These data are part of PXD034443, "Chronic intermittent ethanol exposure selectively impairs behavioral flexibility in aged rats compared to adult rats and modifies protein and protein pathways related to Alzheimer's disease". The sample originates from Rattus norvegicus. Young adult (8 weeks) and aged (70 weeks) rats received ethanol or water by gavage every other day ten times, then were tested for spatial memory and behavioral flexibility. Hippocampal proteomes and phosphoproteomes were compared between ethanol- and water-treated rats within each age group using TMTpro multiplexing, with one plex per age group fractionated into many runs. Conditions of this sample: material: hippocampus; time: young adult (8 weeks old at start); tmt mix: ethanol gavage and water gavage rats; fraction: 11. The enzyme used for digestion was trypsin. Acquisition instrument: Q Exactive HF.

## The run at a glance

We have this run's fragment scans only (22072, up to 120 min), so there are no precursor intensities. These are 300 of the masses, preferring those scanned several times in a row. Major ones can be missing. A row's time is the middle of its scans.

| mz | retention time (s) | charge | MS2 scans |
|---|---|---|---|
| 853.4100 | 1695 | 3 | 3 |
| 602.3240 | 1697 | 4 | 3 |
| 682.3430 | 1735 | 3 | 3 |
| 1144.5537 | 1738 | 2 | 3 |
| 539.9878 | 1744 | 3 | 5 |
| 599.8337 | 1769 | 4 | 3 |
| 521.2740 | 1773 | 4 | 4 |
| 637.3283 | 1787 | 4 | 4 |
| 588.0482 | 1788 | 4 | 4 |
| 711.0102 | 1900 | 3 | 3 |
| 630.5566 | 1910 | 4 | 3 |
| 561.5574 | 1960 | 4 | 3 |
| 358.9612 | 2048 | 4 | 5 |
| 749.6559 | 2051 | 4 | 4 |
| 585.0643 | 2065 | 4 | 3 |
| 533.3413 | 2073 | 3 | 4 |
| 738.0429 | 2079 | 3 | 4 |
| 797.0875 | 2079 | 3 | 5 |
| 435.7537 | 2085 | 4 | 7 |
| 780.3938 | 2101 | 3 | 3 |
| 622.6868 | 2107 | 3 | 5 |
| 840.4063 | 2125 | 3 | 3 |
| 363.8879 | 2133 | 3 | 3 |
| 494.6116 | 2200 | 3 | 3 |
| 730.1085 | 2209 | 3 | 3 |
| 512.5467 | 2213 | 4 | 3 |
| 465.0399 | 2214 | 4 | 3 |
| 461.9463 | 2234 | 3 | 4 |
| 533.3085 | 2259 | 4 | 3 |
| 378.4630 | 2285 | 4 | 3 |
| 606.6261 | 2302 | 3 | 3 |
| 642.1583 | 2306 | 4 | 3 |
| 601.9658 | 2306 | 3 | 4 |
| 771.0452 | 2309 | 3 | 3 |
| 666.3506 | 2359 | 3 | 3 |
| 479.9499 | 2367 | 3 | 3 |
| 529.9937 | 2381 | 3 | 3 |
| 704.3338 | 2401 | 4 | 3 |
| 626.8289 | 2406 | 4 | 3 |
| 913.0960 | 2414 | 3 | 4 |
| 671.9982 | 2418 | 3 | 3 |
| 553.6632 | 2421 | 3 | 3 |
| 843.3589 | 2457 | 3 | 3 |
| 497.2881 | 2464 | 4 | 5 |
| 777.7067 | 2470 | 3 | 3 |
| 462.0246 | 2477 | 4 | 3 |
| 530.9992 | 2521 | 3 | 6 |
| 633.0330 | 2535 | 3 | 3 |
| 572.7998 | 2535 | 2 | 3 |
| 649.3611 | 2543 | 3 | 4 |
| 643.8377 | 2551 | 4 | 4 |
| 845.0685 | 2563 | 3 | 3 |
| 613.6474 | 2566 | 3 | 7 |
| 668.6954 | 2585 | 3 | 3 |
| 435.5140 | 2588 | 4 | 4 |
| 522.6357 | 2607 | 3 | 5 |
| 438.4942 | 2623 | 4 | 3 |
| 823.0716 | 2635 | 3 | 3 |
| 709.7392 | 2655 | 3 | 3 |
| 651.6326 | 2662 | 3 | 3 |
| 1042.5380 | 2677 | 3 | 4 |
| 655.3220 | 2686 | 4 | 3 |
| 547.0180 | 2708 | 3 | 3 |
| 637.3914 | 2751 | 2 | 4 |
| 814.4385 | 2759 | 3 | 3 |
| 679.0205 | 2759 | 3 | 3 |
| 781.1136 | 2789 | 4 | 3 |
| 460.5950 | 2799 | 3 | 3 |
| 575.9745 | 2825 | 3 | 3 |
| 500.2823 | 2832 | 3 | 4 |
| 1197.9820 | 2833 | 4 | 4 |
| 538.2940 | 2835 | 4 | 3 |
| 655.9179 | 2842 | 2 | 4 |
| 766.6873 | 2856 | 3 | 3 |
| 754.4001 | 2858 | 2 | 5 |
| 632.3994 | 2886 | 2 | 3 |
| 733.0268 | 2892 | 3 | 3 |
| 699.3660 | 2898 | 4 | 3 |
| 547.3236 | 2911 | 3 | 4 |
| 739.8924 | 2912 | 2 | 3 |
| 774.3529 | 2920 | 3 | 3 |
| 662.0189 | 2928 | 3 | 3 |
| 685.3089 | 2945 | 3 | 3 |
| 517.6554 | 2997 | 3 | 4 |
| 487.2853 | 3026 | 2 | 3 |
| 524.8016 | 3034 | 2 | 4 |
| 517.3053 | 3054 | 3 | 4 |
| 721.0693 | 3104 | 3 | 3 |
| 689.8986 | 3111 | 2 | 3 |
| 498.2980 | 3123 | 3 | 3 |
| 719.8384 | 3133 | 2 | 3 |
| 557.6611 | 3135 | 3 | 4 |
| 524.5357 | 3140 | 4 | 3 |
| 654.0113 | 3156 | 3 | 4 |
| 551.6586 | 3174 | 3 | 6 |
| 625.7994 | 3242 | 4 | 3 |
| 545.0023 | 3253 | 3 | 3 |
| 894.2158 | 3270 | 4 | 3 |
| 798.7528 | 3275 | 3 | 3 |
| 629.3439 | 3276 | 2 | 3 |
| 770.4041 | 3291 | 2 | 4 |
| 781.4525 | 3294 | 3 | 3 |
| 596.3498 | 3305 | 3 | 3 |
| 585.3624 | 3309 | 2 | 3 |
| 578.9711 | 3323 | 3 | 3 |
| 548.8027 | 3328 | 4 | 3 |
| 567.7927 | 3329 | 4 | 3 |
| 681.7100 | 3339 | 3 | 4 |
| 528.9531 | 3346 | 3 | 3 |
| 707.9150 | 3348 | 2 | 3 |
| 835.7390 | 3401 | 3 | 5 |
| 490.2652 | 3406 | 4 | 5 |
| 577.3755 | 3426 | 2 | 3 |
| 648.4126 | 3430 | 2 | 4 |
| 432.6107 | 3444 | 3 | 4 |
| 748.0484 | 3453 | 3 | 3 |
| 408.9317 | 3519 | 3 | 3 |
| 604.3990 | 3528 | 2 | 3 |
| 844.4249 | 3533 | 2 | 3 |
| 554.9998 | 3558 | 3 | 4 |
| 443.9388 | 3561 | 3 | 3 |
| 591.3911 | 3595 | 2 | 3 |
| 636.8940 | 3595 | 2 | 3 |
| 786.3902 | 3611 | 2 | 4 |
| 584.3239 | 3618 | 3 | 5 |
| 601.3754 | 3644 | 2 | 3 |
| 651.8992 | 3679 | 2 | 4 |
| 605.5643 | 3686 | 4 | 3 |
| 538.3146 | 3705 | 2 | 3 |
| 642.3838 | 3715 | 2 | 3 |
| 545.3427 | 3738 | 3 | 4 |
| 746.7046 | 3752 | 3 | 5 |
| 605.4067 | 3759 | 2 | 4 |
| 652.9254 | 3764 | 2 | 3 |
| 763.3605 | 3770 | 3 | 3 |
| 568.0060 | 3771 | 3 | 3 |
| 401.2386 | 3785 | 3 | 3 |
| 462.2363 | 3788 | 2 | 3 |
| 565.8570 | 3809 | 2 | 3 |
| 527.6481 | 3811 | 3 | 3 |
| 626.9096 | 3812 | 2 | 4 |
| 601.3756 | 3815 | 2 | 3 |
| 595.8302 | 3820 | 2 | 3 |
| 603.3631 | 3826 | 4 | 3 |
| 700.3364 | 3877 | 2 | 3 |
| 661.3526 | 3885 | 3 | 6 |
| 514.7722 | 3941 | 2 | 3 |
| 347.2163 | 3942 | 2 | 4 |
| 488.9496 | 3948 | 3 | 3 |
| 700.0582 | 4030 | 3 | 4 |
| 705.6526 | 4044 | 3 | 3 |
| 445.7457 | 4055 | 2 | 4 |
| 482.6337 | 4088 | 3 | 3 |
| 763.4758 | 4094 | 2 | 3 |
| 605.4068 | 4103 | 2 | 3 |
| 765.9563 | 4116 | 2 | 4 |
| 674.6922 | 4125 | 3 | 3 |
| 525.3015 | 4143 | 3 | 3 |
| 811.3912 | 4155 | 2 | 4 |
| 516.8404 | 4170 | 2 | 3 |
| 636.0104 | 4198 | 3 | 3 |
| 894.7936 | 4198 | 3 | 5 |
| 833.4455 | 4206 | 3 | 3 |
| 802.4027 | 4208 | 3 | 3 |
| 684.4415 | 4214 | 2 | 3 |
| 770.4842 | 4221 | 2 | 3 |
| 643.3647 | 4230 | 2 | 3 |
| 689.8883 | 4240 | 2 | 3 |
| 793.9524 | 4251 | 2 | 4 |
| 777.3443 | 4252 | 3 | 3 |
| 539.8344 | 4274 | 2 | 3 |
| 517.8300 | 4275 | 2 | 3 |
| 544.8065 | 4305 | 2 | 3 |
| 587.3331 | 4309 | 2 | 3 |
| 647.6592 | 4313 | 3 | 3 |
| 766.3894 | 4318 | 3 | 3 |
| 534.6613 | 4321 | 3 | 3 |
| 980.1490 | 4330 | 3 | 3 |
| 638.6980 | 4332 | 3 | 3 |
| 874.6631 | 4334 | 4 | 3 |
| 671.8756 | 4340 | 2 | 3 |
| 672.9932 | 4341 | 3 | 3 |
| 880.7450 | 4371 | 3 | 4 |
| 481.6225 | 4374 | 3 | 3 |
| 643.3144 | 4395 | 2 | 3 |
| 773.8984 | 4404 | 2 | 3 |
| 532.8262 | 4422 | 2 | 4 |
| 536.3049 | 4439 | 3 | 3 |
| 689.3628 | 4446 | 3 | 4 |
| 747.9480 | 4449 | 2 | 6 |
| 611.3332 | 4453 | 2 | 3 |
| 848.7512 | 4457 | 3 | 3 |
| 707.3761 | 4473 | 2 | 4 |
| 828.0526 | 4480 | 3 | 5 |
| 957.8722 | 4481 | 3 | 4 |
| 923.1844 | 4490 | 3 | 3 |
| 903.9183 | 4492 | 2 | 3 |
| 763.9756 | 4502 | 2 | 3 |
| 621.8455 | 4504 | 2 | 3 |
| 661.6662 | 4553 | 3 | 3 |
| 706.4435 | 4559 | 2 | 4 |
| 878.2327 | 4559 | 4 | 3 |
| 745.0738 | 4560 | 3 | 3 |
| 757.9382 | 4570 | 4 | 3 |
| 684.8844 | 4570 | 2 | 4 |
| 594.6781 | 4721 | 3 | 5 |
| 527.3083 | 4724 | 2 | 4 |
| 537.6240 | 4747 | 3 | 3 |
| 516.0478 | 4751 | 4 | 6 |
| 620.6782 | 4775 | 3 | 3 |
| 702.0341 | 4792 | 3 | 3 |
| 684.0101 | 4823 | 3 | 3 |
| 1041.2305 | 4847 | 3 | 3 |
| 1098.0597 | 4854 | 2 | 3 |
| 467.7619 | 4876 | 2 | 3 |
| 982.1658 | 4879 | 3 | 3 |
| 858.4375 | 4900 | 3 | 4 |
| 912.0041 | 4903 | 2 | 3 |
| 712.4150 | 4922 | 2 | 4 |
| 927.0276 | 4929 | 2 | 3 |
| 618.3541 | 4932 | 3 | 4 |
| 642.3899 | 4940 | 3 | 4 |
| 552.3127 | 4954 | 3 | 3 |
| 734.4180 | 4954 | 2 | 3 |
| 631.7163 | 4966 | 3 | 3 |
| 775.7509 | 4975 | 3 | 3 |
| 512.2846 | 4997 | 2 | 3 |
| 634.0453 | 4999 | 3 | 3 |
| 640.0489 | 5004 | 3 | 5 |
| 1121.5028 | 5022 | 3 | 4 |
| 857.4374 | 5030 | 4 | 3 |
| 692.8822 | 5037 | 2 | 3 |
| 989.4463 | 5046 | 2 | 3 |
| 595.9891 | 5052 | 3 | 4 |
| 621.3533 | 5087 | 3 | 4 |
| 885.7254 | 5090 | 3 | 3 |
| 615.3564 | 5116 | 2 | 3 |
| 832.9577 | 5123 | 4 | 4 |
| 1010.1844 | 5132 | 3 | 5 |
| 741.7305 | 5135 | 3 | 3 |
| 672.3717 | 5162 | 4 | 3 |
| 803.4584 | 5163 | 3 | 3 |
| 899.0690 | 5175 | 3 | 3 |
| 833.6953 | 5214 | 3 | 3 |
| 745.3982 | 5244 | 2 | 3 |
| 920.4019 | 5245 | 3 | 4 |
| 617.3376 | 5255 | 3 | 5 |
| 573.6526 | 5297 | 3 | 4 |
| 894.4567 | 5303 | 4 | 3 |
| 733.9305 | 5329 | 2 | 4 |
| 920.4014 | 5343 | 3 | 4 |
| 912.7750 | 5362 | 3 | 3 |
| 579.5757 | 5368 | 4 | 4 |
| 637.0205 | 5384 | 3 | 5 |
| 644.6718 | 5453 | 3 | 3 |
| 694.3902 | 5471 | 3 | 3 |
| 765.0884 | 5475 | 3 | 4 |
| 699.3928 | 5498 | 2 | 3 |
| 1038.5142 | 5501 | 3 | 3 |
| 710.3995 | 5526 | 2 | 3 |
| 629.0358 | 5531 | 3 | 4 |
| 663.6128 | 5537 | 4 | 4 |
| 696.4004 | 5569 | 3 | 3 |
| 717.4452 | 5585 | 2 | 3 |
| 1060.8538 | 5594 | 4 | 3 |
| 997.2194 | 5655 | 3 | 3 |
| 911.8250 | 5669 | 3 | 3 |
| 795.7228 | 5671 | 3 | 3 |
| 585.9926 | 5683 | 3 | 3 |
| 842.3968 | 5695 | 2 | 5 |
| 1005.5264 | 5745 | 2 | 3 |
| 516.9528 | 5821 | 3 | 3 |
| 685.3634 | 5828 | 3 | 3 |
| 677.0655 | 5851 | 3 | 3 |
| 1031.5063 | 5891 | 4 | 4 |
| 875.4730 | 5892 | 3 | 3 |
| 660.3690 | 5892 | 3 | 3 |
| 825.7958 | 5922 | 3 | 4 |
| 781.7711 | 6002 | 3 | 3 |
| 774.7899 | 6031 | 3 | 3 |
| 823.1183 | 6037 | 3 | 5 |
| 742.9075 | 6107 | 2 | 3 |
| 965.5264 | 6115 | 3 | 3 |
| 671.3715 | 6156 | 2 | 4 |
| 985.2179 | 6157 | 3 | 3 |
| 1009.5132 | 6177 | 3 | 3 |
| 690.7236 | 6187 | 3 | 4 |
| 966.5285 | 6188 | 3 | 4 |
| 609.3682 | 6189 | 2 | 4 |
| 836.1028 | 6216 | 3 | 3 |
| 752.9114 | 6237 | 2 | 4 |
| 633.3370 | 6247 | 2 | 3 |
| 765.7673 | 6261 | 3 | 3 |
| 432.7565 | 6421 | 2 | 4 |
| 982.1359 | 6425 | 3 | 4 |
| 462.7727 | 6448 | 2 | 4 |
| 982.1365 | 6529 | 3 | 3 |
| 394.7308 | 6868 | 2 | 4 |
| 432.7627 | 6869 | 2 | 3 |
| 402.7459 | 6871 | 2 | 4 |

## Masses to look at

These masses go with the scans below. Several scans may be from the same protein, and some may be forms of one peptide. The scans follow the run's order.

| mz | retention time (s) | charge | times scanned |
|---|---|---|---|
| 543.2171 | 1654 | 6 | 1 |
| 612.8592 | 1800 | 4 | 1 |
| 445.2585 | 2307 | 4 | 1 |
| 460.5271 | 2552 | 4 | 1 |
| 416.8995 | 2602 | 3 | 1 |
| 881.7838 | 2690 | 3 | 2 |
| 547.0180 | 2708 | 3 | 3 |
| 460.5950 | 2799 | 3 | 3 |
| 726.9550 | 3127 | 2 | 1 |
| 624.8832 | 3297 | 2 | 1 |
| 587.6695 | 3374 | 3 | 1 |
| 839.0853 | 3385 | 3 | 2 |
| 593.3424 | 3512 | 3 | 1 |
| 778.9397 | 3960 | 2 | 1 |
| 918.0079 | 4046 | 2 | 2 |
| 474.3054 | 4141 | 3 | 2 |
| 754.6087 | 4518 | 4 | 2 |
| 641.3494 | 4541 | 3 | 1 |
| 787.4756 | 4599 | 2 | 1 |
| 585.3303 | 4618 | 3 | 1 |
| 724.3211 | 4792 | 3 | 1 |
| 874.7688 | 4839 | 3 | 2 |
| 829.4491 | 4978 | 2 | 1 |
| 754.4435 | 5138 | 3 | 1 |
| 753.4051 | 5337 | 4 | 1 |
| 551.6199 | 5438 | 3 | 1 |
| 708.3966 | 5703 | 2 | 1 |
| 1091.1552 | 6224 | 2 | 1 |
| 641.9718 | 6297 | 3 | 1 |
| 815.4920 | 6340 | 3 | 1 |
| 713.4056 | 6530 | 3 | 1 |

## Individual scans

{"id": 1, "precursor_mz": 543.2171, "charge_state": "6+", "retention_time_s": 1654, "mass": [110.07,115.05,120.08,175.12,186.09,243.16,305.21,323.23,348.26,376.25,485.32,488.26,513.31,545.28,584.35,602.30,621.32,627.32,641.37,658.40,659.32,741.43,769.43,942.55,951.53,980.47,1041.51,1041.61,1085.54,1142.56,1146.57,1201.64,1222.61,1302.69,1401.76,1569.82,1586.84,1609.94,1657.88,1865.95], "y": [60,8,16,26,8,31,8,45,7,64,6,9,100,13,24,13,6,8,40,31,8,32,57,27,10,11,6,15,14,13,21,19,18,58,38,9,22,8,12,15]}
Best match: no confident match

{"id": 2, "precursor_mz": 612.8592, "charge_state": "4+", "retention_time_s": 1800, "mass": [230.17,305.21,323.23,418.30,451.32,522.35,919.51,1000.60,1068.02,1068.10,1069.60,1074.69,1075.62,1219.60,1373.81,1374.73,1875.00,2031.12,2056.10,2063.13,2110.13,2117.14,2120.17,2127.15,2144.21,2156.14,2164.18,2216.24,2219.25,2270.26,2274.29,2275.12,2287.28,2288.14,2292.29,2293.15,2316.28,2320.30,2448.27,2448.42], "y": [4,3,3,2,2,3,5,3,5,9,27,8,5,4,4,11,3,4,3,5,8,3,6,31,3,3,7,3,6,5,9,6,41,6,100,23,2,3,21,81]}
Best match: (+304.21)-LSHK(+304.21)PSDRPNGEAK(+304.21)
Probability correct: 90%
Source protein: Metabotropic glutamate receptor 7 (Grm7, P35400)
Identified fragments:
- 451.32: y1
- 522.35: y2
- 1075.62: y7
- 1374.73: y10
- 2031.12: y13
- 418.30: b1
- 1074.69: b4
- 1373.81: b7
- 2448.42: precursor
- 305.21: cleaved tag

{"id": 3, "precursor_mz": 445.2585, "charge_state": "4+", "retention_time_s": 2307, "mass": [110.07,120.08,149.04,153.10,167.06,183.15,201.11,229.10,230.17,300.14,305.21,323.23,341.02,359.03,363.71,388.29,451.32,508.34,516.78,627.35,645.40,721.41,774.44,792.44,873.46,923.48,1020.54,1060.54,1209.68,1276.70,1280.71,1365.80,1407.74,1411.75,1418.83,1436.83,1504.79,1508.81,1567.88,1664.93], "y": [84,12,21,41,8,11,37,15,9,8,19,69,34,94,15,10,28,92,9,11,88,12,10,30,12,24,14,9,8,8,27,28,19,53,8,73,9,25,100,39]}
Best match: (+304.21)-LPMASSLEHGK(+304.21)
Probability correct: 90%
Source protein: Spectrin beta chain, non-erythrocytic 2 (Sptbn2, Q9QWN8)
Identified fragments:
- 451.32: y1
- 508.34: y2
- 645.40: y3
- 774.44: y4
- 300.14: int PMA
- 110.07: H immonium
- 305.21: cleaved tag

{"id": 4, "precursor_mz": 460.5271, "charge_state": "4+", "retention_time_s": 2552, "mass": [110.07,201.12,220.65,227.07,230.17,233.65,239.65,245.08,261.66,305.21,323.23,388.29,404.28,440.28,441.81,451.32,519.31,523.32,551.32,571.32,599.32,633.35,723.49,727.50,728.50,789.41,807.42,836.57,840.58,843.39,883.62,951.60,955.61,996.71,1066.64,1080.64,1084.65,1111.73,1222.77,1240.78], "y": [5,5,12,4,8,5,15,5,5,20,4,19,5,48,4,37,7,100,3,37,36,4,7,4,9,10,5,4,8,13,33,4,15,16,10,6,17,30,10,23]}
Best match: (+304.21)-YMEDLK(+304.21)K(+304.21)
Probability correct: 99%
Source protein: RCG40012, isoform CRA_a (Pgm2l1, A6I6M0)
Identified fragments:
- 451.32: y1
- 883.62: y2
- 996.71: y3
- 1111.73: y4
- 1240.78: y5
- 599.32: b2
- 843.39: b4
- 1222.77: y5-H2O
- 440.28: a1
- 571.32: a2
- 227.07: int ED-H2O
- 245.08: int ED
- 305.21: cleaved tag

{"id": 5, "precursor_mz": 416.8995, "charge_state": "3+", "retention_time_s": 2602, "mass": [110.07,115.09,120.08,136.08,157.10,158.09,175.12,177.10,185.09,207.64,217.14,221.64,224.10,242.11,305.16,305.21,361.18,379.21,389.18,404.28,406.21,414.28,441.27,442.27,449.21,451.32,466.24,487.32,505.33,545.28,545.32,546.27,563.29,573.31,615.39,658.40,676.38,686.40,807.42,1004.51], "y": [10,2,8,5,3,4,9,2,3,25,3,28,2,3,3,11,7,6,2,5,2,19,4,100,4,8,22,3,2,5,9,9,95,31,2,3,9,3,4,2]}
Best match: (+304.21)-HMLPSGFR
Probability correct: 99%
Source protein: Large ribosomal subunit protein eL32 (Rpl32, P62912)
Identified fragments:
- 175.12: y1
- 379.21: y3
- 466.24: y4
- 563.29: y5
- 676.38: y6
- 807.42: y7
- 442.27: b1
- 221.64: b1^2+
- 573.31: b2
- 686.40: b3
- 158.09: y1-NH3
- 305.16: y2-NH3
- 449.21: y4-NH3
- 545.28: y5-H2O
- 546.27: y5-NH3
- 414.28: a1
- 545.32: a2
- 658.40: a3
- 157.10: int PS-CO
- 185.09: int PS
- 224.10: int PSG-H2O
- 242.11: int PSG
- 389.18: int PSGF
- 110.07: H immonium
- 120.08: F immonium
- 305.21: cleaved tag

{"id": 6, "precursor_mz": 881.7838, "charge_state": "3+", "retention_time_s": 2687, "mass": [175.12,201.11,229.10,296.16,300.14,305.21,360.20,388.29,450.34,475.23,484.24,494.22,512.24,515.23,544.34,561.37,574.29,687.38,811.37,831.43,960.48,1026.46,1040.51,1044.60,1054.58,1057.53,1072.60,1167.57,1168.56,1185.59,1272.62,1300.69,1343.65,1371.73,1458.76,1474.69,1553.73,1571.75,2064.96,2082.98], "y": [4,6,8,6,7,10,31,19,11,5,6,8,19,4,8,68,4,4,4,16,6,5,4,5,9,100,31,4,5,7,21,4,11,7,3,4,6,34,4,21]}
Best match: K(+304.21)QPPTSEPMASQPEGSLVDGQR
Probability correct: 80%
Competing matches: (+304.21)-KQPPTSEPMASQPEGSLVDGQR [15%]
Too few site-determining ions to place the modification firmly.
Source protein: Spectrin beta chain, non-erythrocytic 2 (Sptbn2, Q9QWN8)
Identified fragments under the best match:
- 175.12: y1
- 360.20: y3
- 475.23: y4
- 574.29: y5
- 687.38: y6
- 831.43: y8
- 960.48: y9
- 1057.53: y10
- 1185.59: y11
- 1272.62: y12
- 1343.65: y13
- 1474.69: y14
- 1571.75: y15
- 2082.98: y20
- 561.37: b2
- 1072.60: b7
- 1300.69: b9
- 1371.73: b10
- 1458.76: b11
- 1040.51: y10-NH3
- 1167.57: y11-H2O
- 1168.56: y11-NH3
- 1553.73: y15-H2O
- 2064.96: y20-H2O
- 544.34: b2-NH3
- 1054.58: b7-H2O
- 1044.60: a7
- 201.11: int PM-CO
- 229.10: int PM
- 296.16: int PPT
- 300.14: int PMA
- 484.24: int PEGSL
- 512.24: int PPTSE
- 515.23: int PMASQ
- 305.21: cleaved tag

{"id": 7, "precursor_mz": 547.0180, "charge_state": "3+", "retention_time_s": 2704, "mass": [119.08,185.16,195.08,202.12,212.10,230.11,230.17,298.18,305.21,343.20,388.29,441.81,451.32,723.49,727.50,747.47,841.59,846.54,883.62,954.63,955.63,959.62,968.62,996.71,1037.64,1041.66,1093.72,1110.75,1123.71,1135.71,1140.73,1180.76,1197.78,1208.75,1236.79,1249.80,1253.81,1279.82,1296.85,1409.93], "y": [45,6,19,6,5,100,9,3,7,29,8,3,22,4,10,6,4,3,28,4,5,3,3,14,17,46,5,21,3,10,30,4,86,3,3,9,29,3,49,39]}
Best match: TQLVSNLK(+304.21)K(+304.21)
Probability correct: 99%
Source protein: Aspartate aminotransferase, mitochondrial (Got2, P00507)
Identified fragments:
- 451.32: y1
- 883.62: y2
- 996.71: y3
- 1110.75: y4
- 1197.78: y5
- 1296.85: y6
- 1409.93: y7
- 230.11: b2
- 343.20: b3
- 1093.72: y4-NH3
- 1180.76: y5-NH3
- 1279.82: y6-NH3
- 212.10: b2-H2O
- 202.12: a2
- 747.47: int SNLK(+304.21)
- 305.21: cleaved tag

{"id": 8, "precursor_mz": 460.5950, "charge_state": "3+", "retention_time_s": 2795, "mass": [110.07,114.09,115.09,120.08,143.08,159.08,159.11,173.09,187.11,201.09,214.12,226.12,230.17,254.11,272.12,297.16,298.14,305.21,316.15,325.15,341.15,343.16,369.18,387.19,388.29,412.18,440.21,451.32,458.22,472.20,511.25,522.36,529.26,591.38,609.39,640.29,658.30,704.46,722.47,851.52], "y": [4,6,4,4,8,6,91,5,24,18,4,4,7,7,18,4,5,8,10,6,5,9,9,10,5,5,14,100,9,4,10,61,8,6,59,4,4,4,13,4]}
Best match: SVEAAAELSAK(+304.21)
Probability correct: 99%
Source protein: Parathymosin (Ptms, P04550)
Identified fragments:
- 451.32: y1
- 522.36: y2
- 609.39: y3
- 722.47: y4
- 851.52: y5
- 187.11: b2
- 316.15: b3
- 387.19: b4
- 458.22: b5
- 529.26: b6
- 658.30: b7
- 591.38: y3-H2O
- 704.46: y4-H2O
- 298.14: b3-H2O
- 369.18: b4-H2O
- 440.21: b5-H2O
- 511.25: b6-H2O
- 640.29: b7-H2O
- 159.11: a2
- 115.09: int AA-CO
- 143.08: int AA
- 159.08: int SA
- 173.09: int EA-CO
- 201.09: int EA
- 214.12: int AAA
- 254.11: int EAA-H2O
- 272.12: int EAA
- 343.16: int EAAA
- 305.21: cleaved tag

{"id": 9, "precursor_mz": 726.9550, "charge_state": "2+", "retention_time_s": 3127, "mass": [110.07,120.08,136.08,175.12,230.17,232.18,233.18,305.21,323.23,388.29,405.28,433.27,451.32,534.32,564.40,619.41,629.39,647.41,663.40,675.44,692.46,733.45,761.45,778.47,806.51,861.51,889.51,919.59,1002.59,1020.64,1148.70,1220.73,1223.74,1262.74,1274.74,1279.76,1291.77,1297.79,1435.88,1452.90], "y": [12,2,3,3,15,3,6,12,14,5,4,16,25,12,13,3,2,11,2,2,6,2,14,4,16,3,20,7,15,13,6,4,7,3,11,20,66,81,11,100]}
Best match: (+304.21)-QTLNQLK(+304.21)
Probability correct: 99%
Source protein: CCR4-NOT transcription complex subunit 10 (Cnot10, Q5XIA4)
Identified fragments:
- 451.32: y1
- 564.40: y2
- 692.46: y3
- 806.51: y4
- 919.59: y5
- 1020.64: y6
- 433.27: b1
- 534.32: b2
- 647.41: b3
- 761.45: b4
- 889.51: b5
- 1002.59: b6
- 675.44: y3-NH3
- 629.39: b3-H2O
- 405.28: a1
- 619.41: a3
- 733.45: a4
- 861.51: a5
- 1452.90: precursor
- 305.21: cleaved tag

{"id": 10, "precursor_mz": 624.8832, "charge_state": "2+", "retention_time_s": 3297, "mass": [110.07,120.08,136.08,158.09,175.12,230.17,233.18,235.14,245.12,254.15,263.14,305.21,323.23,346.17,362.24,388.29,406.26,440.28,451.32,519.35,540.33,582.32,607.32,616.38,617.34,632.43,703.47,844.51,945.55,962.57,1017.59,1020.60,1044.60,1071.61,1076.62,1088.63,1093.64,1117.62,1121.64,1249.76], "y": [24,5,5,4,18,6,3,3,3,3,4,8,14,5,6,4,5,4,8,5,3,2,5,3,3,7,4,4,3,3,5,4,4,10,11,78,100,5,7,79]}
Best match: (+304.21)-TILANGSLR
Probability correct: 90%
Source protein: Translation initiation factor eIF2B subunit beta (Eif2b2, Q62818)
Identified fragments:
- 175.12: y1
- 617.34: y6
- 406.26: b1
- 519.35: b2
- 632.43: b3
- 703.47: b4
- 158.09: y1-NH3
- 305.21: cleaved tag

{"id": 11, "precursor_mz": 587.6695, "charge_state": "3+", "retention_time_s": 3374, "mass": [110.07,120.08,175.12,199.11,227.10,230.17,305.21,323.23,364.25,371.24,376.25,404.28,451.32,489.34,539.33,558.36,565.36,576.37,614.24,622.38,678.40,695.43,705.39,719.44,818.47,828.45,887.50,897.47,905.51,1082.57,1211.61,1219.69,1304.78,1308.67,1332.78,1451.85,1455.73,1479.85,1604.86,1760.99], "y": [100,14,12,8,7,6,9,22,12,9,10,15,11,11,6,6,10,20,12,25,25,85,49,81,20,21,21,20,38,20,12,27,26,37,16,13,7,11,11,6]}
Best match: (+304.21)-VWDISHPGNK(+304.21)
Probability correct: 99%
Source protein: TLE family member 1, transcriptional corepressor (Tle1, A0A8I6AT29)
Identified fragments:
- 451.32: y1
- 565.36: y2
- 622.38: y3
- 719.44: y4
- 404.28: b1
- 705.39: b3
- 818.47: b4
- 905.51: b5
- 887.50: b5-H2O
- 1760.99: precursor
- 110.07: H immonium
- 305.21: cleaved tag

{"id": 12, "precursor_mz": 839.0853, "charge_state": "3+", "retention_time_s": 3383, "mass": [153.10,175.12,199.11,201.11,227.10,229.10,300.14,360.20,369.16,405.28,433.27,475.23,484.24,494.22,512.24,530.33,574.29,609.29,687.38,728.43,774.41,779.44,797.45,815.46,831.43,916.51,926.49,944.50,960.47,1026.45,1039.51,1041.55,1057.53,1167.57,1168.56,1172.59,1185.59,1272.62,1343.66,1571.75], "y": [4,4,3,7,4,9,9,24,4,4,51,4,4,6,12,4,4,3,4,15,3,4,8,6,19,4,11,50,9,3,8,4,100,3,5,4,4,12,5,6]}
Best match: (+304.21)-QPPTSEPMASQPEGSLVDGQR
Probability correct: 99%
Source protein: Spectrin beta chain, non-erythrocytic 2 (Sptbn2, Q9QWN8)
Identified fragments:
- 175.12: y1
- 360.20: y3
- 475.23: y4
- 574.29: y5
- 687.38: y6
- 774.41: y7
- 831.43: y8
- 960.47: y9
- 1057.53: y10
- 1185.59: y11
- 1272.62: y12
- 1343.66: y13
- 1571.75: y15
- 433.27: b1
- 530.33: b2
- 728.43: b4
- 815.46: b5
- 944.50: b6
- 1041.55: b7
- 1172.59: b8
- 1039.51: y10-H2O
- 1167.57: y11-H2O
- 1168.56: y11-NH3
- 797.45: b5-H2O
- 926.49: b6-H2O
- 405.28: a1
- 916.51: a6
- 199.11: int PT
- 201.11: int PM-CO
- 227.10: int EP
- 229.10: int PM
- 300.14: int PMA
- 484.24: int PEGSL
- 512.24: int PPTSE
- 609.29: int PPTSEP

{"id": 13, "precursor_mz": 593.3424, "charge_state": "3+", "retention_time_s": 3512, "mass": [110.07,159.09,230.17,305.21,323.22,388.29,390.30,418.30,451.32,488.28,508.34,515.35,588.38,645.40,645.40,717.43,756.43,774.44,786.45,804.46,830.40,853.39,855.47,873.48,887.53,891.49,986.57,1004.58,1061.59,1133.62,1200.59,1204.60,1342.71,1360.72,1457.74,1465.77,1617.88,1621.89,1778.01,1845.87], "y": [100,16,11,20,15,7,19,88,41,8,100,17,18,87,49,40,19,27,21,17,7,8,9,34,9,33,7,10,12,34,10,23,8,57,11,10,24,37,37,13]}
Same neutral mass as scan 3, in a different charge state, but 20 min later. Shared peaks include that scan's y1, y2, y3 and y4.
Best match: (+304.21)-LPMASSLEHGK(+304.21)
Probability correct: 99%
Source protein: Spectrin beta chain, non-erythrocytic 2 (Sptbn2, Q9QWN8)
Identified fragments:
- 451.32: y1
- 508.34: y2
- 645.40: y3
- 774.44: y4
- 887.53: y5
- 1061.59: y7
- 1360.72: y10
- 418.30: b1
- 515.35: b2
- 717.43: b4
- 804.46: b5
- 891.49: b6
- 1004.58: b7
- 1133.62: b8
- 756.43: y4-H2O
- 1342.71: y10-H2O
- 786.45: b5-H2O
- 873.48: b6-H2O
- 986.57: b7-H2O
- 390.30: a1
- 1778.01: precursor
- 110.07: H immonium
- 305.21: cleaved tag

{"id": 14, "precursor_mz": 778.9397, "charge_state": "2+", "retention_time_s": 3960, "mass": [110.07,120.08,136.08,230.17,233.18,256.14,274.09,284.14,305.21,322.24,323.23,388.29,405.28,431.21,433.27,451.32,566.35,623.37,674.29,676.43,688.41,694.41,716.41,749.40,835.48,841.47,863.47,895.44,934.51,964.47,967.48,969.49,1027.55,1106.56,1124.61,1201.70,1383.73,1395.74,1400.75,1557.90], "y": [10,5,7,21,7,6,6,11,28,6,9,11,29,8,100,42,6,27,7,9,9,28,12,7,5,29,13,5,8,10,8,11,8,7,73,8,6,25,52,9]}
Best match: (+304.21)-QPWFAGDK(+304.21)
Probability correct: 99%
Source protein: Glutathione S-transferase (Gstm6, F7F2N4)
Identified fragments:
- 451.32: y1
- 566.35: y2
- 623.37: y3
- 694.41: y4
- 841.47: y5
- 1027.55: y6
- 1124.61: y7
- 433.27: b1
- 716.41: b3
- 863.47: b4
- 934.51: b5
- 1106.56: b7
- 405.28: a1
- 688.41: a3
- 835.48: a4
- 256.14: int PW-CO
- 284.14: int PW
- 431.21: int PWF
- 674.29: int PWFAGD
- 120.08: F immonium
- 305.21: cleaved tag

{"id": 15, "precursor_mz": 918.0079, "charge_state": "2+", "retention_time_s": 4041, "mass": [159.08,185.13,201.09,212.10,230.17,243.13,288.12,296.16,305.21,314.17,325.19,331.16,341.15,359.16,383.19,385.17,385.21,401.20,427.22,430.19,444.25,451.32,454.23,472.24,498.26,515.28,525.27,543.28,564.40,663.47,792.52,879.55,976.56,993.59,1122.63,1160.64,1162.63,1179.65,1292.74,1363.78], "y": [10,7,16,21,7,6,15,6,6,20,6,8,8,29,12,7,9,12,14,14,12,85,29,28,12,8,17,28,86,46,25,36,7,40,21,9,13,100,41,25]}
Best match: ASAELALGENSEVLK(+304.21)
Probability correct: 99%
Source protein: Aspartate aminotransferase, mitochondrial (Got2, P00507)
Identified fragments:
- 451.32: y1
- 564.40: y2
- 663.47: y3
- 792.52: y4
- 879.55: y5
- 993.59: y6
- 1122.63: y7
- 1179.65: y8
- 1292.74: y9
- 1363.78: y10
- 159.08: b2
- 359.16: b4
- 472.24: b5
- 543.28: b6
- 976.56: y6-NH3
- 1162.63: y8-NH3
- 212.10: b3-H2O
- 341.15: b4-H2O
- 454.23: b5-H2O
- 525.27: b6-H2O
- 331.16: a4
- 444.25: a5
- 515.28: a6
- 185.13: int LA
- 201.09: int AE
- 243.13: int EL
- 288.12: int SAE
- 296.16: int AEL-H2O
- 314.17: int AEL
- 385.21: int AELA
- 401.20: int SAEL
- 430.19: int NSEV
- 305.21: cleaved tag

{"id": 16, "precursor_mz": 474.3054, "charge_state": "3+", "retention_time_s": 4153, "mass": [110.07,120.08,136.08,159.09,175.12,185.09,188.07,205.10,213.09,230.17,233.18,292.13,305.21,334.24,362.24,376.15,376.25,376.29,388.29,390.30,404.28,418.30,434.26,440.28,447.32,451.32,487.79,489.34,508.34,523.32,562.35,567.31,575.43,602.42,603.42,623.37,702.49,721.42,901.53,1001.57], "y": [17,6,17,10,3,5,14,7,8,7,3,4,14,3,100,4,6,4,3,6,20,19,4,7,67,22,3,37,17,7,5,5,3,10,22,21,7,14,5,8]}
Best match: (+304.21)-IAIVPDGK(+304.21)
Probability correct: 99%
Source protein: Glutamate receptor 4 (Gria4, P19493)
Identified fragments:
- 451.32: y1
- 508.34: y2
- 623.37: y3
- 418.30: b1
- 489.34: b2
- 602.42: b3
- 390.30: a1
- 305.21: cleaved tag

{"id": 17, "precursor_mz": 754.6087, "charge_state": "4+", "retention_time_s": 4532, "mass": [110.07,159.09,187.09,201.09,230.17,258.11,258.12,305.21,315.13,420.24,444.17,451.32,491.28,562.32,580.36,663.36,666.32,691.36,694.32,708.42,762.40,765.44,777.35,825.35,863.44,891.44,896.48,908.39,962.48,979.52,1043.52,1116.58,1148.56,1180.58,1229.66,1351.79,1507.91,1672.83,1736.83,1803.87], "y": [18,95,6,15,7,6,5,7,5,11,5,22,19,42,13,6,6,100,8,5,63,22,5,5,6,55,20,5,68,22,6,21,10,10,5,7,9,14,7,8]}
Best match: (+304.21)-DAAEAEAWMGEQELHM(+15.99)MGQEK(+304.21)
Probability correct: 98%
Source protein: Spectrin beta chain, non-erythrocytic 2 (Sptbn2, Q9QWN8)
Identified fragments:
- 451.32: y1
- 580.36: y2
- 708.42: y3
- 765.44: y4
- 896.48: y5
- 1043.52: y6
- 1180.58: y7
- 1736.83: y12
- 420.24: b1
- 491.28: b2
- 562.32: b3
- 691.36: b4
- 762.40: b5
- 891.44: b6
- 962.48: b7
- 1148.56: b8
- 979.52: y6-CH4SO
- 1116.58: y7-CH4SO
- 1229.66: y8-CH4SO
- 1672.83: y12-CH4SO
- 1803.87: y13-CH4SO
- 663.36: a4
- 863.44: a6
- 201.09: int AE
- 258.11: int EQ
- 258.12: int AW
- 315.13: int GEQ
- 444.17: int GEQE
- 110.07: H immonium
- 159.09: W immonium
- 305.21: cleaved tag

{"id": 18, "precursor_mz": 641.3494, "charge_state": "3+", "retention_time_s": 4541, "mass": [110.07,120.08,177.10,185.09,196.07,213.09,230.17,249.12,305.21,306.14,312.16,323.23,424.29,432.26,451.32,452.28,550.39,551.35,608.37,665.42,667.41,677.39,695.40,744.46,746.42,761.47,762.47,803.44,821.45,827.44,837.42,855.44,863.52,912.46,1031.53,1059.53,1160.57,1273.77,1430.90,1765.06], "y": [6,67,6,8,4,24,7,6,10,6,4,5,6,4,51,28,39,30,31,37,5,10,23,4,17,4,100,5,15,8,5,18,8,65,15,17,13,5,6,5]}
Best match: (+304.21)-FVGSC(+57.02)GFTPDVK(+304.21)
Probability correct: 99%
Source protein: Transducin beta-like protein 2 (Tbl2, A6J0E6)
Identified fragments:
- 451.32: y1
- 550.39: y2
- 665.42: y3
- 762.47: y4
- 863.52: y5
- 432.26: y5^2+
- 452.28: b1
- 551.35: b2
- 608.37: b3
- 695.40: b4
- 855.44: b5
- 912.46: b6
- 1059.53: b7
- 1160.57: b8
- 744.46: y4-H2O
- 677.39: b4-H2O
- 837.42: b5-H2O
- 424.29: a1
- 667.41: a4
- 827.44: a5
- 1031.53: a7
- 185.09: int PD-CO
- 213.09: int PD
- 249.12: int FT
- 306.14: int GFT
- 312.16: int PDV
- 120.08: F immonium
- 305.21: cleaved tag

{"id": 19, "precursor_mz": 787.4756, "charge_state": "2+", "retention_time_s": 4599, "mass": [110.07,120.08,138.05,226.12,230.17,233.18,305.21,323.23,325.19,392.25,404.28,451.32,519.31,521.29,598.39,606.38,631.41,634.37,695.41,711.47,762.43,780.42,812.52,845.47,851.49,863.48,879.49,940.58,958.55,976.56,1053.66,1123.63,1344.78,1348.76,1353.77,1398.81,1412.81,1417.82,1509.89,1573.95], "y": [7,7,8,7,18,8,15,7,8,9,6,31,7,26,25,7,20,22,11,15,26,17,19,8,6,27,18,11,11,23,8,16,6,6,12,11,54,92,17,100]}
Best match: (+304.21)-SEIQTLFK(+304.21)
Probability correct: 99%
Source protein: ADP-ribosylation factor GTPase-activating protein 2 (Arfgap2, Q3MID3)
Identified fragments:
- 451.32: y1
- 598.39: y2
- 711.47: y3
- 812.52: y4
- 940.58: y5
- 1053.66: y6
- 392.25: b1
- 521.29: b2
- 634.37: b3
- 762.43: b4
- 863.48: b5
- 976.56: b6
- 1123.63: b7
- 845.47: b5-H2O
- 958.55: b6-H2O
- 606.38: a3
- 1573.95: precursor
- 120.08: F immonium
- 305.21: cleaved tag

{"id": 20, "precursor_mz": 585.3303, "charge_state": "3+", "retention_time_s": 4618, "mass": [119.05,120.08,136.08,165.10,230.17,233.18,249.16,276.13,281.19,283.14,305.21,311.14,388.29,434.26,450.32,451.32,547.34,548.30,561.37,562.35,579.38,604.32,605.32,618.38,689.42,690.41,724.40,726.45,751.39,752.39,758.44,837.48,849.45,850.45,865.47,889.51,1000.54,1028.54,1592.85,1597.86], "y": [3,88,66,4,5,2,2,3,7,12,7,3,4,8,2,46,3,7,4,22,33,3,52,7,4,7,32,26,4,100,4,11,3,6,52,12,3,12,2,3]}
Best match: (+304.21)-ENGFIYFQK(+304.21)
Probability correct: 99%
Source protein: BRO1 domain-containing protein BROX (Brox, Q4V8K5)
Identified fragments:
- 451.32: y1
- 579.38: y2
- 726.45: y3
- 889.51: y4
- 434.26: b1
- 548.30: b2
- 605.32: b3
- 752.39: b4
- 865.47: b5
- 1028.54: b6
- 561.37: y2-H2O
- 562.35: y2-NH3
- 724.40: a4
- 837.48: a5
- 1000.54: a6
- 276.13: int FQ
- 283.14: int YF-CO
- 311.14: int YF
- 120.08: F immonium
- 136.08: Y immonium
- 305.21: cleaved tag

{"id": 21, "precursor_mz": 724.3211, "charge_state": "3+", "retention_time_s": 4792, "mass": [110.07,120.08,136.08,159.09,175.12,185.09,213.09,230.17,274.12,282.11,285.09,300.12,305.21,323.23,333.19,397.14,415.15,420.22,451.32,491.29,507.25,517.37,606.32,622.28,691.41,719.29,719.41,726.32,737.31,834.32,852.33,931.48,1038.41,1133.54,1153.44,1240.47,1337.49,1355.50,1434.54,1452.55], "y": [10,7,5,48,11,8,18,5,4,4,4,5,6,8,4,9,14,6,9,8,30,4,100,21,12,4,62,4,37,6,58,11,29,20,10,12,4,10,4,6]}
Best match: (+304.21)-WDLPDSDWDN(+0.98)DSSSAR
Probability correct: 99%
Source protein: Spectrin beta chain, non-erythrocytic 2 (Sptbn2, Q9QWN8)
Identified fragments:
- 175.12: y1
- 333.19: y3
- 420.22: y4
- 507.25: y5
- 622.28: y6
- 737.31: y7
- 852.33: y8
- 1038.41: y9
- 1153.44: y10
- 1240.47: y11
- 1355.50: y12
- 1452.55: y13
- 491.29: b1
- 606.32: b2
- 719.41: b3
- 931.48: b5
- 1133.54: b7
- 719.29: y7-H2O
- 834.32: y8-H2O
- 1337.49: y12-H2O
- 1434.54: y13-H2O
- 691.41: a3
- 185.09: int PD-CO
- 213.09: int PD
- 282.11: int PDS-H2O
- 300.12: int PDS
- 415.15: int PDSD
- 159.09: W immonium
- 305.21: cleaved tag

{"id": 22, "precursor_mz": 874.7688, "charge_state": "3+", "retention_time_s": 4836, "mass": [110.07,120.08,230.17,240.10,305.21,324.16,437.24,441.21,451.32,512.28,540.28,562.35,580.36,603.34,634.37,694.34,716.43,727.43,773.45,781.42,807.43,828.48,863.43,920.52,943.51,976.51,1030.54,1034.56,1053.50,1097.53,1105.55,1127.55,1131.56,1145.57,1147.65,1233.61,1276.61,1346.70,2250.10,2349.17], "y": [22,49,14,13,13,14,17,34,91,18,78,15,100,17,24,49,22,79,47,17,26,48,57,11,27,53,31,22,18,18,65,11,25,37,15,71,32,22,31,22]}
Best match: TTTHVPPELEQIMDSDTFEK(+304.21)
Probability correct: 99%
Source protein: CAAX prenyl protease (Zmpste24, A6IS04)
Identified fragments:
- 451.32: y1
- 580.36: y2
- 727.43: y3
- 828.48: y4
- 943.51: y5
- 1030.54: y6
- 1145.57: y7
- 1276.61: y8
- 441.21: b4
- 540.28: b5
- 863.43: b8
- 976.51: b9
- 1105.55: b10
- 1233.61: b11
- 1346.70: b12
- 562.35: y2-H2O
- 1127.55: y7-H2O
- 512.28: a5
- 324.16: int PPE
- 437.24: int PPEL
- 694.34: int PPELEQ
- 110.07: H immonium
- 120.08: F immonium
- 305.21: cleaved tag

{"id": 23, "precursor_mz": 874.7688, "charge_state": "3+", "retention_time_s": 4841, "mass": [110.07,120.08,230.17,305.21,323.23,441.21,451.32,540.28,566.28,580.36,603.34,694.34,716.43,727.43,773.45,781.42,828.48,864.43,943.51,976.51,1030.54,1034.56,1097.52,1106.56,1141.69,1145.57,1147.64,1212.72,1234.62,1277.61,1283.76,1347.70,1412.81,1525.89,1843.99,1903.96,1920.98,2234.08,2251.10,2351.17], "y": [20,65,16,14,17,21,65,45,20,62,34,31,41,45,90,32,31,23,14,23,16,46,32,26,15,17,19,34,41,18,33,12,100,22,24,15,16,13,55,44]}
Same precursor as scan 22 and at about the same time. The peaks in common include scan 22's b9, y1, y2, y3, y4, y5, y6 and y7.
Best match: TTTHVPPELEQIMDSDTFEK(+304.21)
Probability correct: 99%
Source protein: CAAX prenyl protease (Zmpste24, A6IS04)
Identified fragments:
- 451.32: y1
- 580.36: y2
- 727.43: y3
- 828.48: y4
- 943.51: y5
- 1030.54: y6
- 1145.57: y7
- 441.21: b4
- 540.28: b5
- 976.51: b9
- 566.28: int PPELE
- 694.34: int PPELEQ
- 110.07: H immonium
- 120.08: F immonium
- 305.21: cleaved tag

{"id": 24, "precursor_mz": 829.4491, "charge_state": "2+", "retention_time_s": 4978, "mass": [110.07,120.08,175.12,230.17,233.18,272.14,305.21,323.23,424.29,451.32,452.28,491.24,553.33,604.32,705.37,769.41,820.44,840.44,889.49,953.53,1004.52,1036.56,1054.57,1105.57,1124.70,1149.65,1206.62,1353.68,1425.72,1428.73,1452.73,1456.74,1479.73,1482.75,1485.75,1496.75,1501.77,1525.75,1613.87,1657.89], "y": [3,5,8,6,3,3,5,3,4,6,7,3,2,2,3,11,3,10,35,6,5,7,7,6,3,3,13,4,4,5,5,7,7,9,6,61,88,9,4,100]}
Best match: (+304.21)-FTTDAITLAMNR
Probability correct: 99%
Source protein: Proteasome subunit beta type-9 (Psmb9, A0A8I6AMP2)
Identified fragments:
- 175.12: y1
- 491.24: y4
- 604.32: y5
- 705.37: y6
- 889.49: y8
- 1004.52: y9
- 1105.57: y10
- 1206.62: y11
- 452.28: b1
- 553.33: b2
- 769.41: b4
- 840.44: b5
- 953.53: b6
- 1054.57: b7
- 272.14: y2-NH3
- 1036.56: b7-H2O
- 1149.65: b8-H2O
- 424.29: a1
- 820.44: precursor-H2O^2+
- 1657.89: precursor
- 120.08: F immonium
- 305.21: cleaved tag

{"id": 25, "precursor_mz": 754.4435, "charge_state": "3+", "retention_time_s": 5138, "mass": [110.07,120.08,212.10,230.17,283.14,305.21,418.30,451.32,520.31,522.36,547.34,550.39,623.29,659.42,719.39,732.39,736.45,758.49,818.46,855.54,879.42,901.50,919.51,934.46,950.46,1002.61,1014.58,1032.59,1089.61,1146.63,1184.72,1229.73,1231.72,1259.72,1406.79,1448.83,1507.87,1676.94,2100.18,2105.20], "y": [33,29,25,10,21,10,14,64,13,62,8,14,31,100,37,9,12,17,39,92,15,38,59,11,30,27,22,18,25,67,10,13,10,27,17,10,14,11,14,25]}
Best match: (+304.21)-IEGDVTLGGLFPVHAK(+304.21)
Probability correct: 99%
Source protein: Metabotropic glutamate receptor 7 (Grm7, P35400)
Identified fragments:
- 451.32: y1
- 522.36: y2
- 659.42: y3
- 758.49: y4
- 855.54: y5
- 1002.61: y6
- 1229.73: y9
- 418.30: b1
- 547.34: b2
- 719.39: b4
- 818.46: b5
- 919.51: b6
- 1032.59: b7
- 1089.61: b8
- 1146.63: b9
- 1259.72: b10
- 1406.79: b11
- 901.50: b6-H2O
- 1014.58: b7-H2O
- 1231.72: a10
- 110.07: H immonium
- 120.08: F immonium
- 305.21: cleaved tag

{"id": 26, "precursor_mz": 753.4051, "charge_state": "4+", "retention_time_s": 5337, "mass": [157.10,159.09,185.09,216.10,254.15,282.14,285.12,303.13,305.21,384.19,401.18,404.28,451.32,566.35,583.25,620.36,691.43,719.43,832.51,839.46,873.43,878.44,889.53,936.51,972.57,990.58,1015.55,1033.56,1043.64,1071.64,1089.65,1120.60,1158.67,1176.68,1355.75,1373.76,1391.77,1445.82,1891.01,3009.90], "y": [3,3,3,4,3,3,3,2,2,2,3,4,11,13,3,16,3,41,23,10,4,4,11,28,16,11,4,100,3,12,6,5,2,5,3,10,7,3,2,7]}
Best match: (+304.21)-VSEVIGTVSNTVSQNASPPSWDK(+304.21)
Probability correct: 99%
Source protein: Rho GTPase activating protein 32 (Arhgap32, A0ABK0LN08)
Identified fragments:
- 451.32: y1
- 566.35: y2
- 839.46: y4
- 936.51: y5
- 1033.56: y6
- 1120.60: y7
- 404.28: b1
- 620.36: b3
- 719.43: b4
- 832.51: b5
- 889.53: b6
- 990.58: b7
- 1089.65: b8
- 1176.68: b9
- 1391.77: b11
- 1891.01: b16
- 1015.55: y6-H2O
- 972.57: b7-H2O
- 1071.64: b8-H2O
- 1158.67: b9-H2O
- 1373.76: b11-H2O
- 691.43: a4
- 157.10: int SP-CO
- 185.09: int SP
- 216.10: int NT
- 282.14: int SPP
- 285.12: int SNT-H2O
- 303.13: int SNT
- 401.18: int SQNA
- 583.25: int PPSWD
- 159.09: W immonium
- 305.21: cleaved tag

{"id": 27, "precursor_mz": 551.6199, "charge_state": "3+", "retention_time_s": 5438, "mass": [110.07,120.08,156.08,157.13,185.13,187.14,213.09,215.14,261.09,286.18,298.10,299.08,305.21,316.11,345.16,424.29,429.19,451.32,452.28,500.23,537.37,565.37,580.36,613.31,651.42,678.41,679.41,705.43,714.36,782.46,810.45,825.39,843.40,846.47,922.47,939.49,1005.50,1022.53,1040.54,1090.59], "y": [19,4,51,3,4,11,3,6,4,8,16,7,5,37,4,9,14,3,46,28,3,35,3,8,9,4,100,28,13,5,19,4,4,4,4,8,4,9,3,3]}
Best match: (+304.21)-FLNMETIALC(+57.02)H
Probability correct: 99%
Source protein: Calcineurin B homologous protein 3 (Tesc, A0ABK0LJW1)
Identified fragments:
- 156.08: y1
- 316.11: y2
- 429.19: y3
- 500.23: y4
- 613.31: y5
- 714.36: y6
- 843.40: y7
- 452.28: b1
- 565.37: b2
- 679.41: b3
- 810.45: b4
- 939.49: b5
- 1040.54: b6
- 298.10: y2-H2O
- 825.39: y7-H2O
- 922.47: b5-NH3
- 1022.53: b6-H2O
- 424.29: a1
- 537.37: a2
- 651.42: a3
- 782.46: a4
- 157.13: int IA-CO
- 185.13: int IA
- 187.14: int TI-CO
- 215.14: int TI
- 261.09: int ME
- 286.18: int TIA
- 345.16: int ALC(+57.02)
- 110.07: H immonium
- 120.08: F immonium
- 305.21: cleaved tag

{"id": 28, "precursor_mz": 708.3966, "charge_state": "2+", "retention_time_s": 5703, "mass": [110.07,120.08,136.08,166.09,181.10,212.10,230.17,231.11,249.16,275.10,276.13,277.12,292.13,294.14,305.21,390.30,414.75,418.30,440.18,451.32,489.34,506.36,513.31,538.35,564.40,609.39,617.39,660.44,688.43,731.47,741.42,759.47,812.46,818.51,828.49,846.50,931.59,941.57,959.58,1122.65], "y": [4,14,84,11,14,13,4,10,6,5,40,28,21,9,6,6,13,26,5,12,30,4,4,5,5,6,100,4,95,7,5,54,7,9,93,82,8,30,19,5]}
Best match: (+304.21)-LAQAASLYQF
Probability correct: 99%
Source protein: Spectrin beta chain, non-erythrocytic 2 (Sptbn2, Q9QWN8)
Identified fragments:
- 166.09: y1
- 294.14: y2
- 418.30: b1
- 489.34: b2
- 617.39: b3
- 688.43: b4
- 759.47: b5
- 846.50: b6
- 959.58: b7
- 1122.65: b8
- 276.13: y2-H2O
- 277.12: y2-NH3
- 440.18: y3-NH3
- 828.49: b6-H2O
- 941.57: b7-H2O
- 390.30: a1
- 660.44: a4
- 731.47: a5
- 818.51: a6
- 931.59: a7
- 292.13: int YQ
- 120.08: F immonium
- 136.08: Y immonium
- 305.21: cleaved tag

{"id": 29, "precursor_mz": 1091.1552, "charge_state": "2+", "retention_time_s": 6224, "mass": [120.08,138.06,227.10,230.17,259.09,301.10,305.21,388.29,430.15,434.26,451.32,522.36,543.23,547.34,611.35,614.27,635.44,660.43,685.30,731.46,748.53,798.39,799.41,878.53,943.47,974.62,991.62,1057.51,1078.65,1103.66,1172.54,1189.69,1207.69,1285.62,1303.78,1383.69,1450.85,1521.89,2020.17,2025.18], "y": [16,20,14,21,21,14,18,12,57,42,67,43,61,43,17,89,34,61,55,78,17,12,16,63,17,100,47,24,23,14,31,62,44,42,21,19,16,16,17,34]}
Best match: (+304.21)-ELLAFLSEPEILAK(+304.21)
Probability correct: 99%
Source protein: RAB7A interacting MON1-CCZ1 complex subunit 1 (Rimoc1, A0A0G2JVL5)
Identified fragments:
- 451.32: y1
- 522.36: y2
- 635.44: y3
- 748.53: y4
- 974.62: y6
- 1103.66: y7
- 1303.78: y9
- 1450.85: y10
- 1521.89: y11
- 434.26: b1
- 547.34: b2
- 660.43: b3
- 731.46: b4
- 878.53: b5
- 991.62: b6
- 1078.65: b7
- 1207.69: b8
- 1189.69: b8-H2O
- 227.10: int EP
- 120.08: F immonium
- 305.21: cleaved tag

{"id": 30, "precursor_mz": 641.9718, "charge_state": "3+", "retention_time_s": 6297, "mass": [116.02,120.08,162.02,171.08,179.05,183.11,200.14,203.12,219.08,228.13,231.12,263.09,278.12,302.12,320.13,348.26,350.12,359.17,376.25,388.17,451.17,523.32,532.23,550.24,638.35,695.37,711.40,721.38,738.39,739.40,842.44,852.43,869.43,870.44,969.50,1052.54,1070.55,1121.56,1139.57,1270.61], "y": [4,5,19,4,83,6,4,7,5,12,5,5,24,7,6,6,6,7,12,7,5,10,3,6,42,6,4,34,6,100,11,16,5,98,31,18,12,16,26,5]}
Best match: (+304.21)-AFDTMVTSMMVQVC(+57.02)
Probability correct: 99%
Source protein: Trafficking protein particle complex subunit 2-like protein (Trappc2l, B2RYU6)
Identified fragments:
- 179.05: y1
- 278.12: y2
- 376.25: b1
- 523.32: b2
- 638.35: b3
- 739.40: b4
- 870.44: b5
- 969.50: b6
- 1070.55: b7
- 388.17: y3-H2O
- 721.38: b4-H2O
- 852.43: b5-H2O
- 1052.54: b7-H2O
- 1139.57: b8-H2O
- 1270.61: b9-H2O
- 348.26: a1
- 711.40: a4
- 842.44: a5
- 200.14: int VQ-CO
- 203.12: int MV-CO
- 219.08: int SM
- 228.13: int VQ
- 231.12: int MV
- 263.09: int MM
- 302.12: int TSM-H2O
- 320.13: int TSM
- 350.12: int SMM
- 359.17: int MVQ
- 451.17: int TSMM
- 120.08: F immonium

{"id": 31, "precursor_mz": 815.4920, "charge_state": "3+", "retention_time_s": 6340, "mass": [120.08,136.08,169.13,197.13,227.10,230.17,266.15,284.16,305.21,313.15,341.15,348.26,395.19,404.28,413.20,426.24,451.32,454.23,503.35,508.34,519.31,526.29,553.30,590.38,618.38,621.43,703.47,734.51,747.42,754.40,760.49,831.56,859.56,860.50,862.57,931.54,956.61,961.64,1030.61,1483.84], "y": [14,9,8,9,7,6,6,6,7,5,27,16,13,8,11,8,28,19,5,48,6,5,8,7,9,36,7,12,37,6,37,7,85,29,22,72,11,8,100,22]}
Best match: (+304.21)-DVVEIAVPENLVGAILGK(+304.21)
Probability correct: 98%
Source protein: RNA-binding protein Nova-1 (Nova1, Q80WA4)
Identified fragments:
- 451.32: y1
- 508.34: y2
- 621.43: y3
- 734.51: y4
- 862.57: y6
- 961.64: y7
- 519.31: b2
- 618.38: b3
- 747.42: b4
- 860.50: b5
- 931.54: b6
- 1030.61: b7
- 1483.84: b11
- 590.38: a3
- 169.13: int VP-CO
- 197.13: int VP
- 227.10: int PE
- 341.15: int PEN
- 454.23: int PENL
- 553.30: int PENLV
- 305.21: cleaved tag

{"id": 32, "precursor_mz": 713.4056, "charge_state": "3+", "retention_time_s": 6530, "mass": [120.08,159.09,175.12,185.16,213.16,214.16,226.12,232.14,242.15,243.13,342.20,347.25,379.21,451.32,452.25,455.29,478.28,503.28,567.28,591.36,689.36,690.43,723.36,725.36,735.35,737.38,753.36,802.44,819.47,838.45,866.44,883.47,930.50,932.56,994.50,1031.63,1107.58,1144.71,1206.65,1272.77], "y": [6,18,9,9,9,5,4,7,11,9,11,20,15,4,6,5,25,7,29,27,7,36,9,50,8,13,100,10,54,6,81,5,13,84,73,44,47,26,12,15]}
Best match: (+304.21)-M(+15.99)DWLQLVLEVLVFGR
Probability correct: 99%
Source protein: Spectrin beta chain, non-erythrocytic 2 (Sptbn2, Q9QWN8)
Identified fragments:
- 175.12: y1
- 232.14: y2
- 379.21: y3
- 478.28: y4
- 591.36: y5
- 690.43: y6
- 819.47: y7
- 932.56: y8
- 1031.63: y9
- 1144.71: y10
- 1272.77: y11
- 452.25: b1
- 567.28: b2
- 753.36: b3
- 866.44: b4
- 994.50: b5
- 1107.58: b6
- 1206.65: b7
- 802.44: y7-NH3
- 503.28: b2-CH4SO
- 689.36: b3-CH4SO
- 735.35: b3-H2O
- 930.50: b5-CH4SO
- 725.36: a3
- 838.45: a4
- 185.16: int LV-CO
- 213.16: int LV
- 214.16: int LQ-CO
- 242.15: int LQ
- 243.13: int LE
- 342.20: int VLE
- 455.29: int LVLE
- 120.08: F immonium
- 159.09: W immonium

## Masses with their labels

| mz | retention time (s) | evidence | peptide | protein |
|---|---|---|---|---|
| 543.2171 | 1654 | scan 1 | not assigned | - |
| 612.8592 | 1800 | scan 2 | (+304.21)-LSHK(+304.21)PSDRPNGEAK(+304.21) | Grm7 |
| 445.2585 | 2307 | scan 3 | (+304.21)-LPMASSLEHGK(+304.21) | Sptbn2 |
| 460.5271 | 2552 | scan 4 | (+304.21)-YMEDLK(+304.21)K(+304.21) | Pgm2l1 |
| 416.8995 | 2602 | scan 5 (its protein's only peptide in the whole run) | (+304.21)-HMLPSGFR | Rpl32 (rests on one peptide) |
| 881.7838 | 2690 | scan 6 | K(+304.21)QPPTSEPMASQPEGSLVDGQR (site uncertain) | Sptbn2 |
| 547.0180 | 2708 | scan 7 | TQLVSNLK(+304.21)K(+304.21) | Got2 |
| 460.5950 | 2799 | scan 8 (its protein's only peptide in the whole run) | SVEAAAELSAK(+304.21) | Ptms (rests on one peptide) |
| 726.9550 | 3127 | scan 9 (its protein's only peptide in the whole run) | (+304.21)-QTLNQLK(+304.21) | Cnot10 (rests on one peptide) |
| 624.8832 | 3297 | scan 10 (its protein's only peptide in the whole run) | (+304.21)-TILANGSLR | Eif2b2 (rests on one peptide) |
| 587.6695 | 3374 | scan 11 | (+304.21)-VWDISHPGNK(+304.21) | Tle1 |
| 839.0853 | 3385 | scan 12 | (+304.21)-QPPTSEPMASQPEGSLVDGQR | Sptbn2 |
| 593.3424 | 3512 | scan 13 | (+304.21)-LPMASSLEHGK(+304.21) | Sptbn2 |
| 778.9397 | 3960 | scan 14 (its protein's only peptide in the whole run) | (+304.21)-QPWFAGDK(+304.21) | Gstm6 (rests on one peptide) |
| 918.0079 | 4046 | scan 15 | ASAELALGENSEVLK(+304.21) | Got2 |
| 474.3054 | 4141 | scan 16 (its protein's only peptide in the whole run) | (+304.21)-IAIVPDGK(+304.21) | Gria4 (rests on one peptide) |
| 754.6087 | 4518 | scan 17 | (+304.21)-DAAEAEAWMGEQELHM(+15.99)MGQEK(+304.21) | Sptbn2 |
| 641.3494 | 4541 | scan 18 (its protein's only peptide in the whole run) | (+304.21)-FVGSC(+57.02)GFTPDVK(+304.21) | Tbl2 (rests on one peptide) |
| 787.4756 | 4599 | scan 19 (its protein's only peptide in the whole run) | (+304.21)-SEIQTLFK(+304.21) | Arfgap2 (rests on one peptide) |
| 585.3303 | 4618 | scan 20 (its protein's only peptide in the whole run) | (+304.21)-ENGFIYFQK(+304.21) | Brox (rests on one peptide) |
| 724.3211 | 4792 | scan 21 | (+304.21)-WDLPDSDWDN(+0.98)DSSSAR | Sptbn2 |
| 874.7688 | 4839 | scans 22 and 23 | TTTHVPPELEQIMDSDTFEK(+304.21) | Zmpste24 |
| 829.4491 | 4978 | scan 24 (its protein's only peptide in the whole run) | (+304.21)-FTTDAITLAMNR | Psmb9 (rests on one peptide) |
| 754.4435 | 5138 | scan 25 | (+304.21)-IEGDVTLGGLFPVHAK(+304.21) | Grm7 |
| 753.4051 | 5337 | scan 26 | (+304.21)-VSEVIGTVSNTVSQNASPPSWDK(+304.21) | Arhgap32 |
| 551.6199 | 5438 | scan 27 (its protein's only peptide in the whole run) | (+304.21)-FLNMETIALC(+57.02)H | Tesc (rests on one peptide) |
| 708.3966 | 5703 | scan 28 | (+304.21)-LAQAASLYQF | Sptbn2 |
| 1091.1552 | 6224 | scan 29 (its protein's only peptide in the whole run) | (+304.21)-ELLAFLSEPEILAK(+304.21) | Rimoc1 (rests on one peptide) |
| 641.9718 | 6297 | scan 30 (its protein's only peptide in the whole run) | (+304.21)-AFDTMVTSMMVQVC(+57.02) | Trappc2l (rests on one peptide) |
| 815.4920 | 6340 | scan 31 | (+304.21)-DVVEIAVPENLVGAILGK(+304.21) | Nova1 |
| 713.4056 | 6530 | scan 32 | (+304.21)-M(+15.99)DWLQLVLEVLVFGR | Sptbn2 |

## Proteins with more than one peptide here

- Scans 2 and 25: 2 peptides of Metabotropic glutamate receptor 7 (Grm7, P35400). These scans cover residues 45-60 and 876-889 of its 915 residues.
- Scans 3, 6, 12, 13, 17, 21, 28 and 32: 7 peptides of Spectrin beta chain, non-erythrocytic 2 (Sptbn2, Q9QWN8). These scans cover residues 26-41, 743-752, 1508-1518, 1596-1616, 2006-2020 and 2096-2117 of its 2388 residues.
- Scans 7 and 15: 2 peptides of Aspartate aminotransferase, mitochondrial (Got2, P00507). These scans cover residues 108-122 and 356-364 of its 430 residues.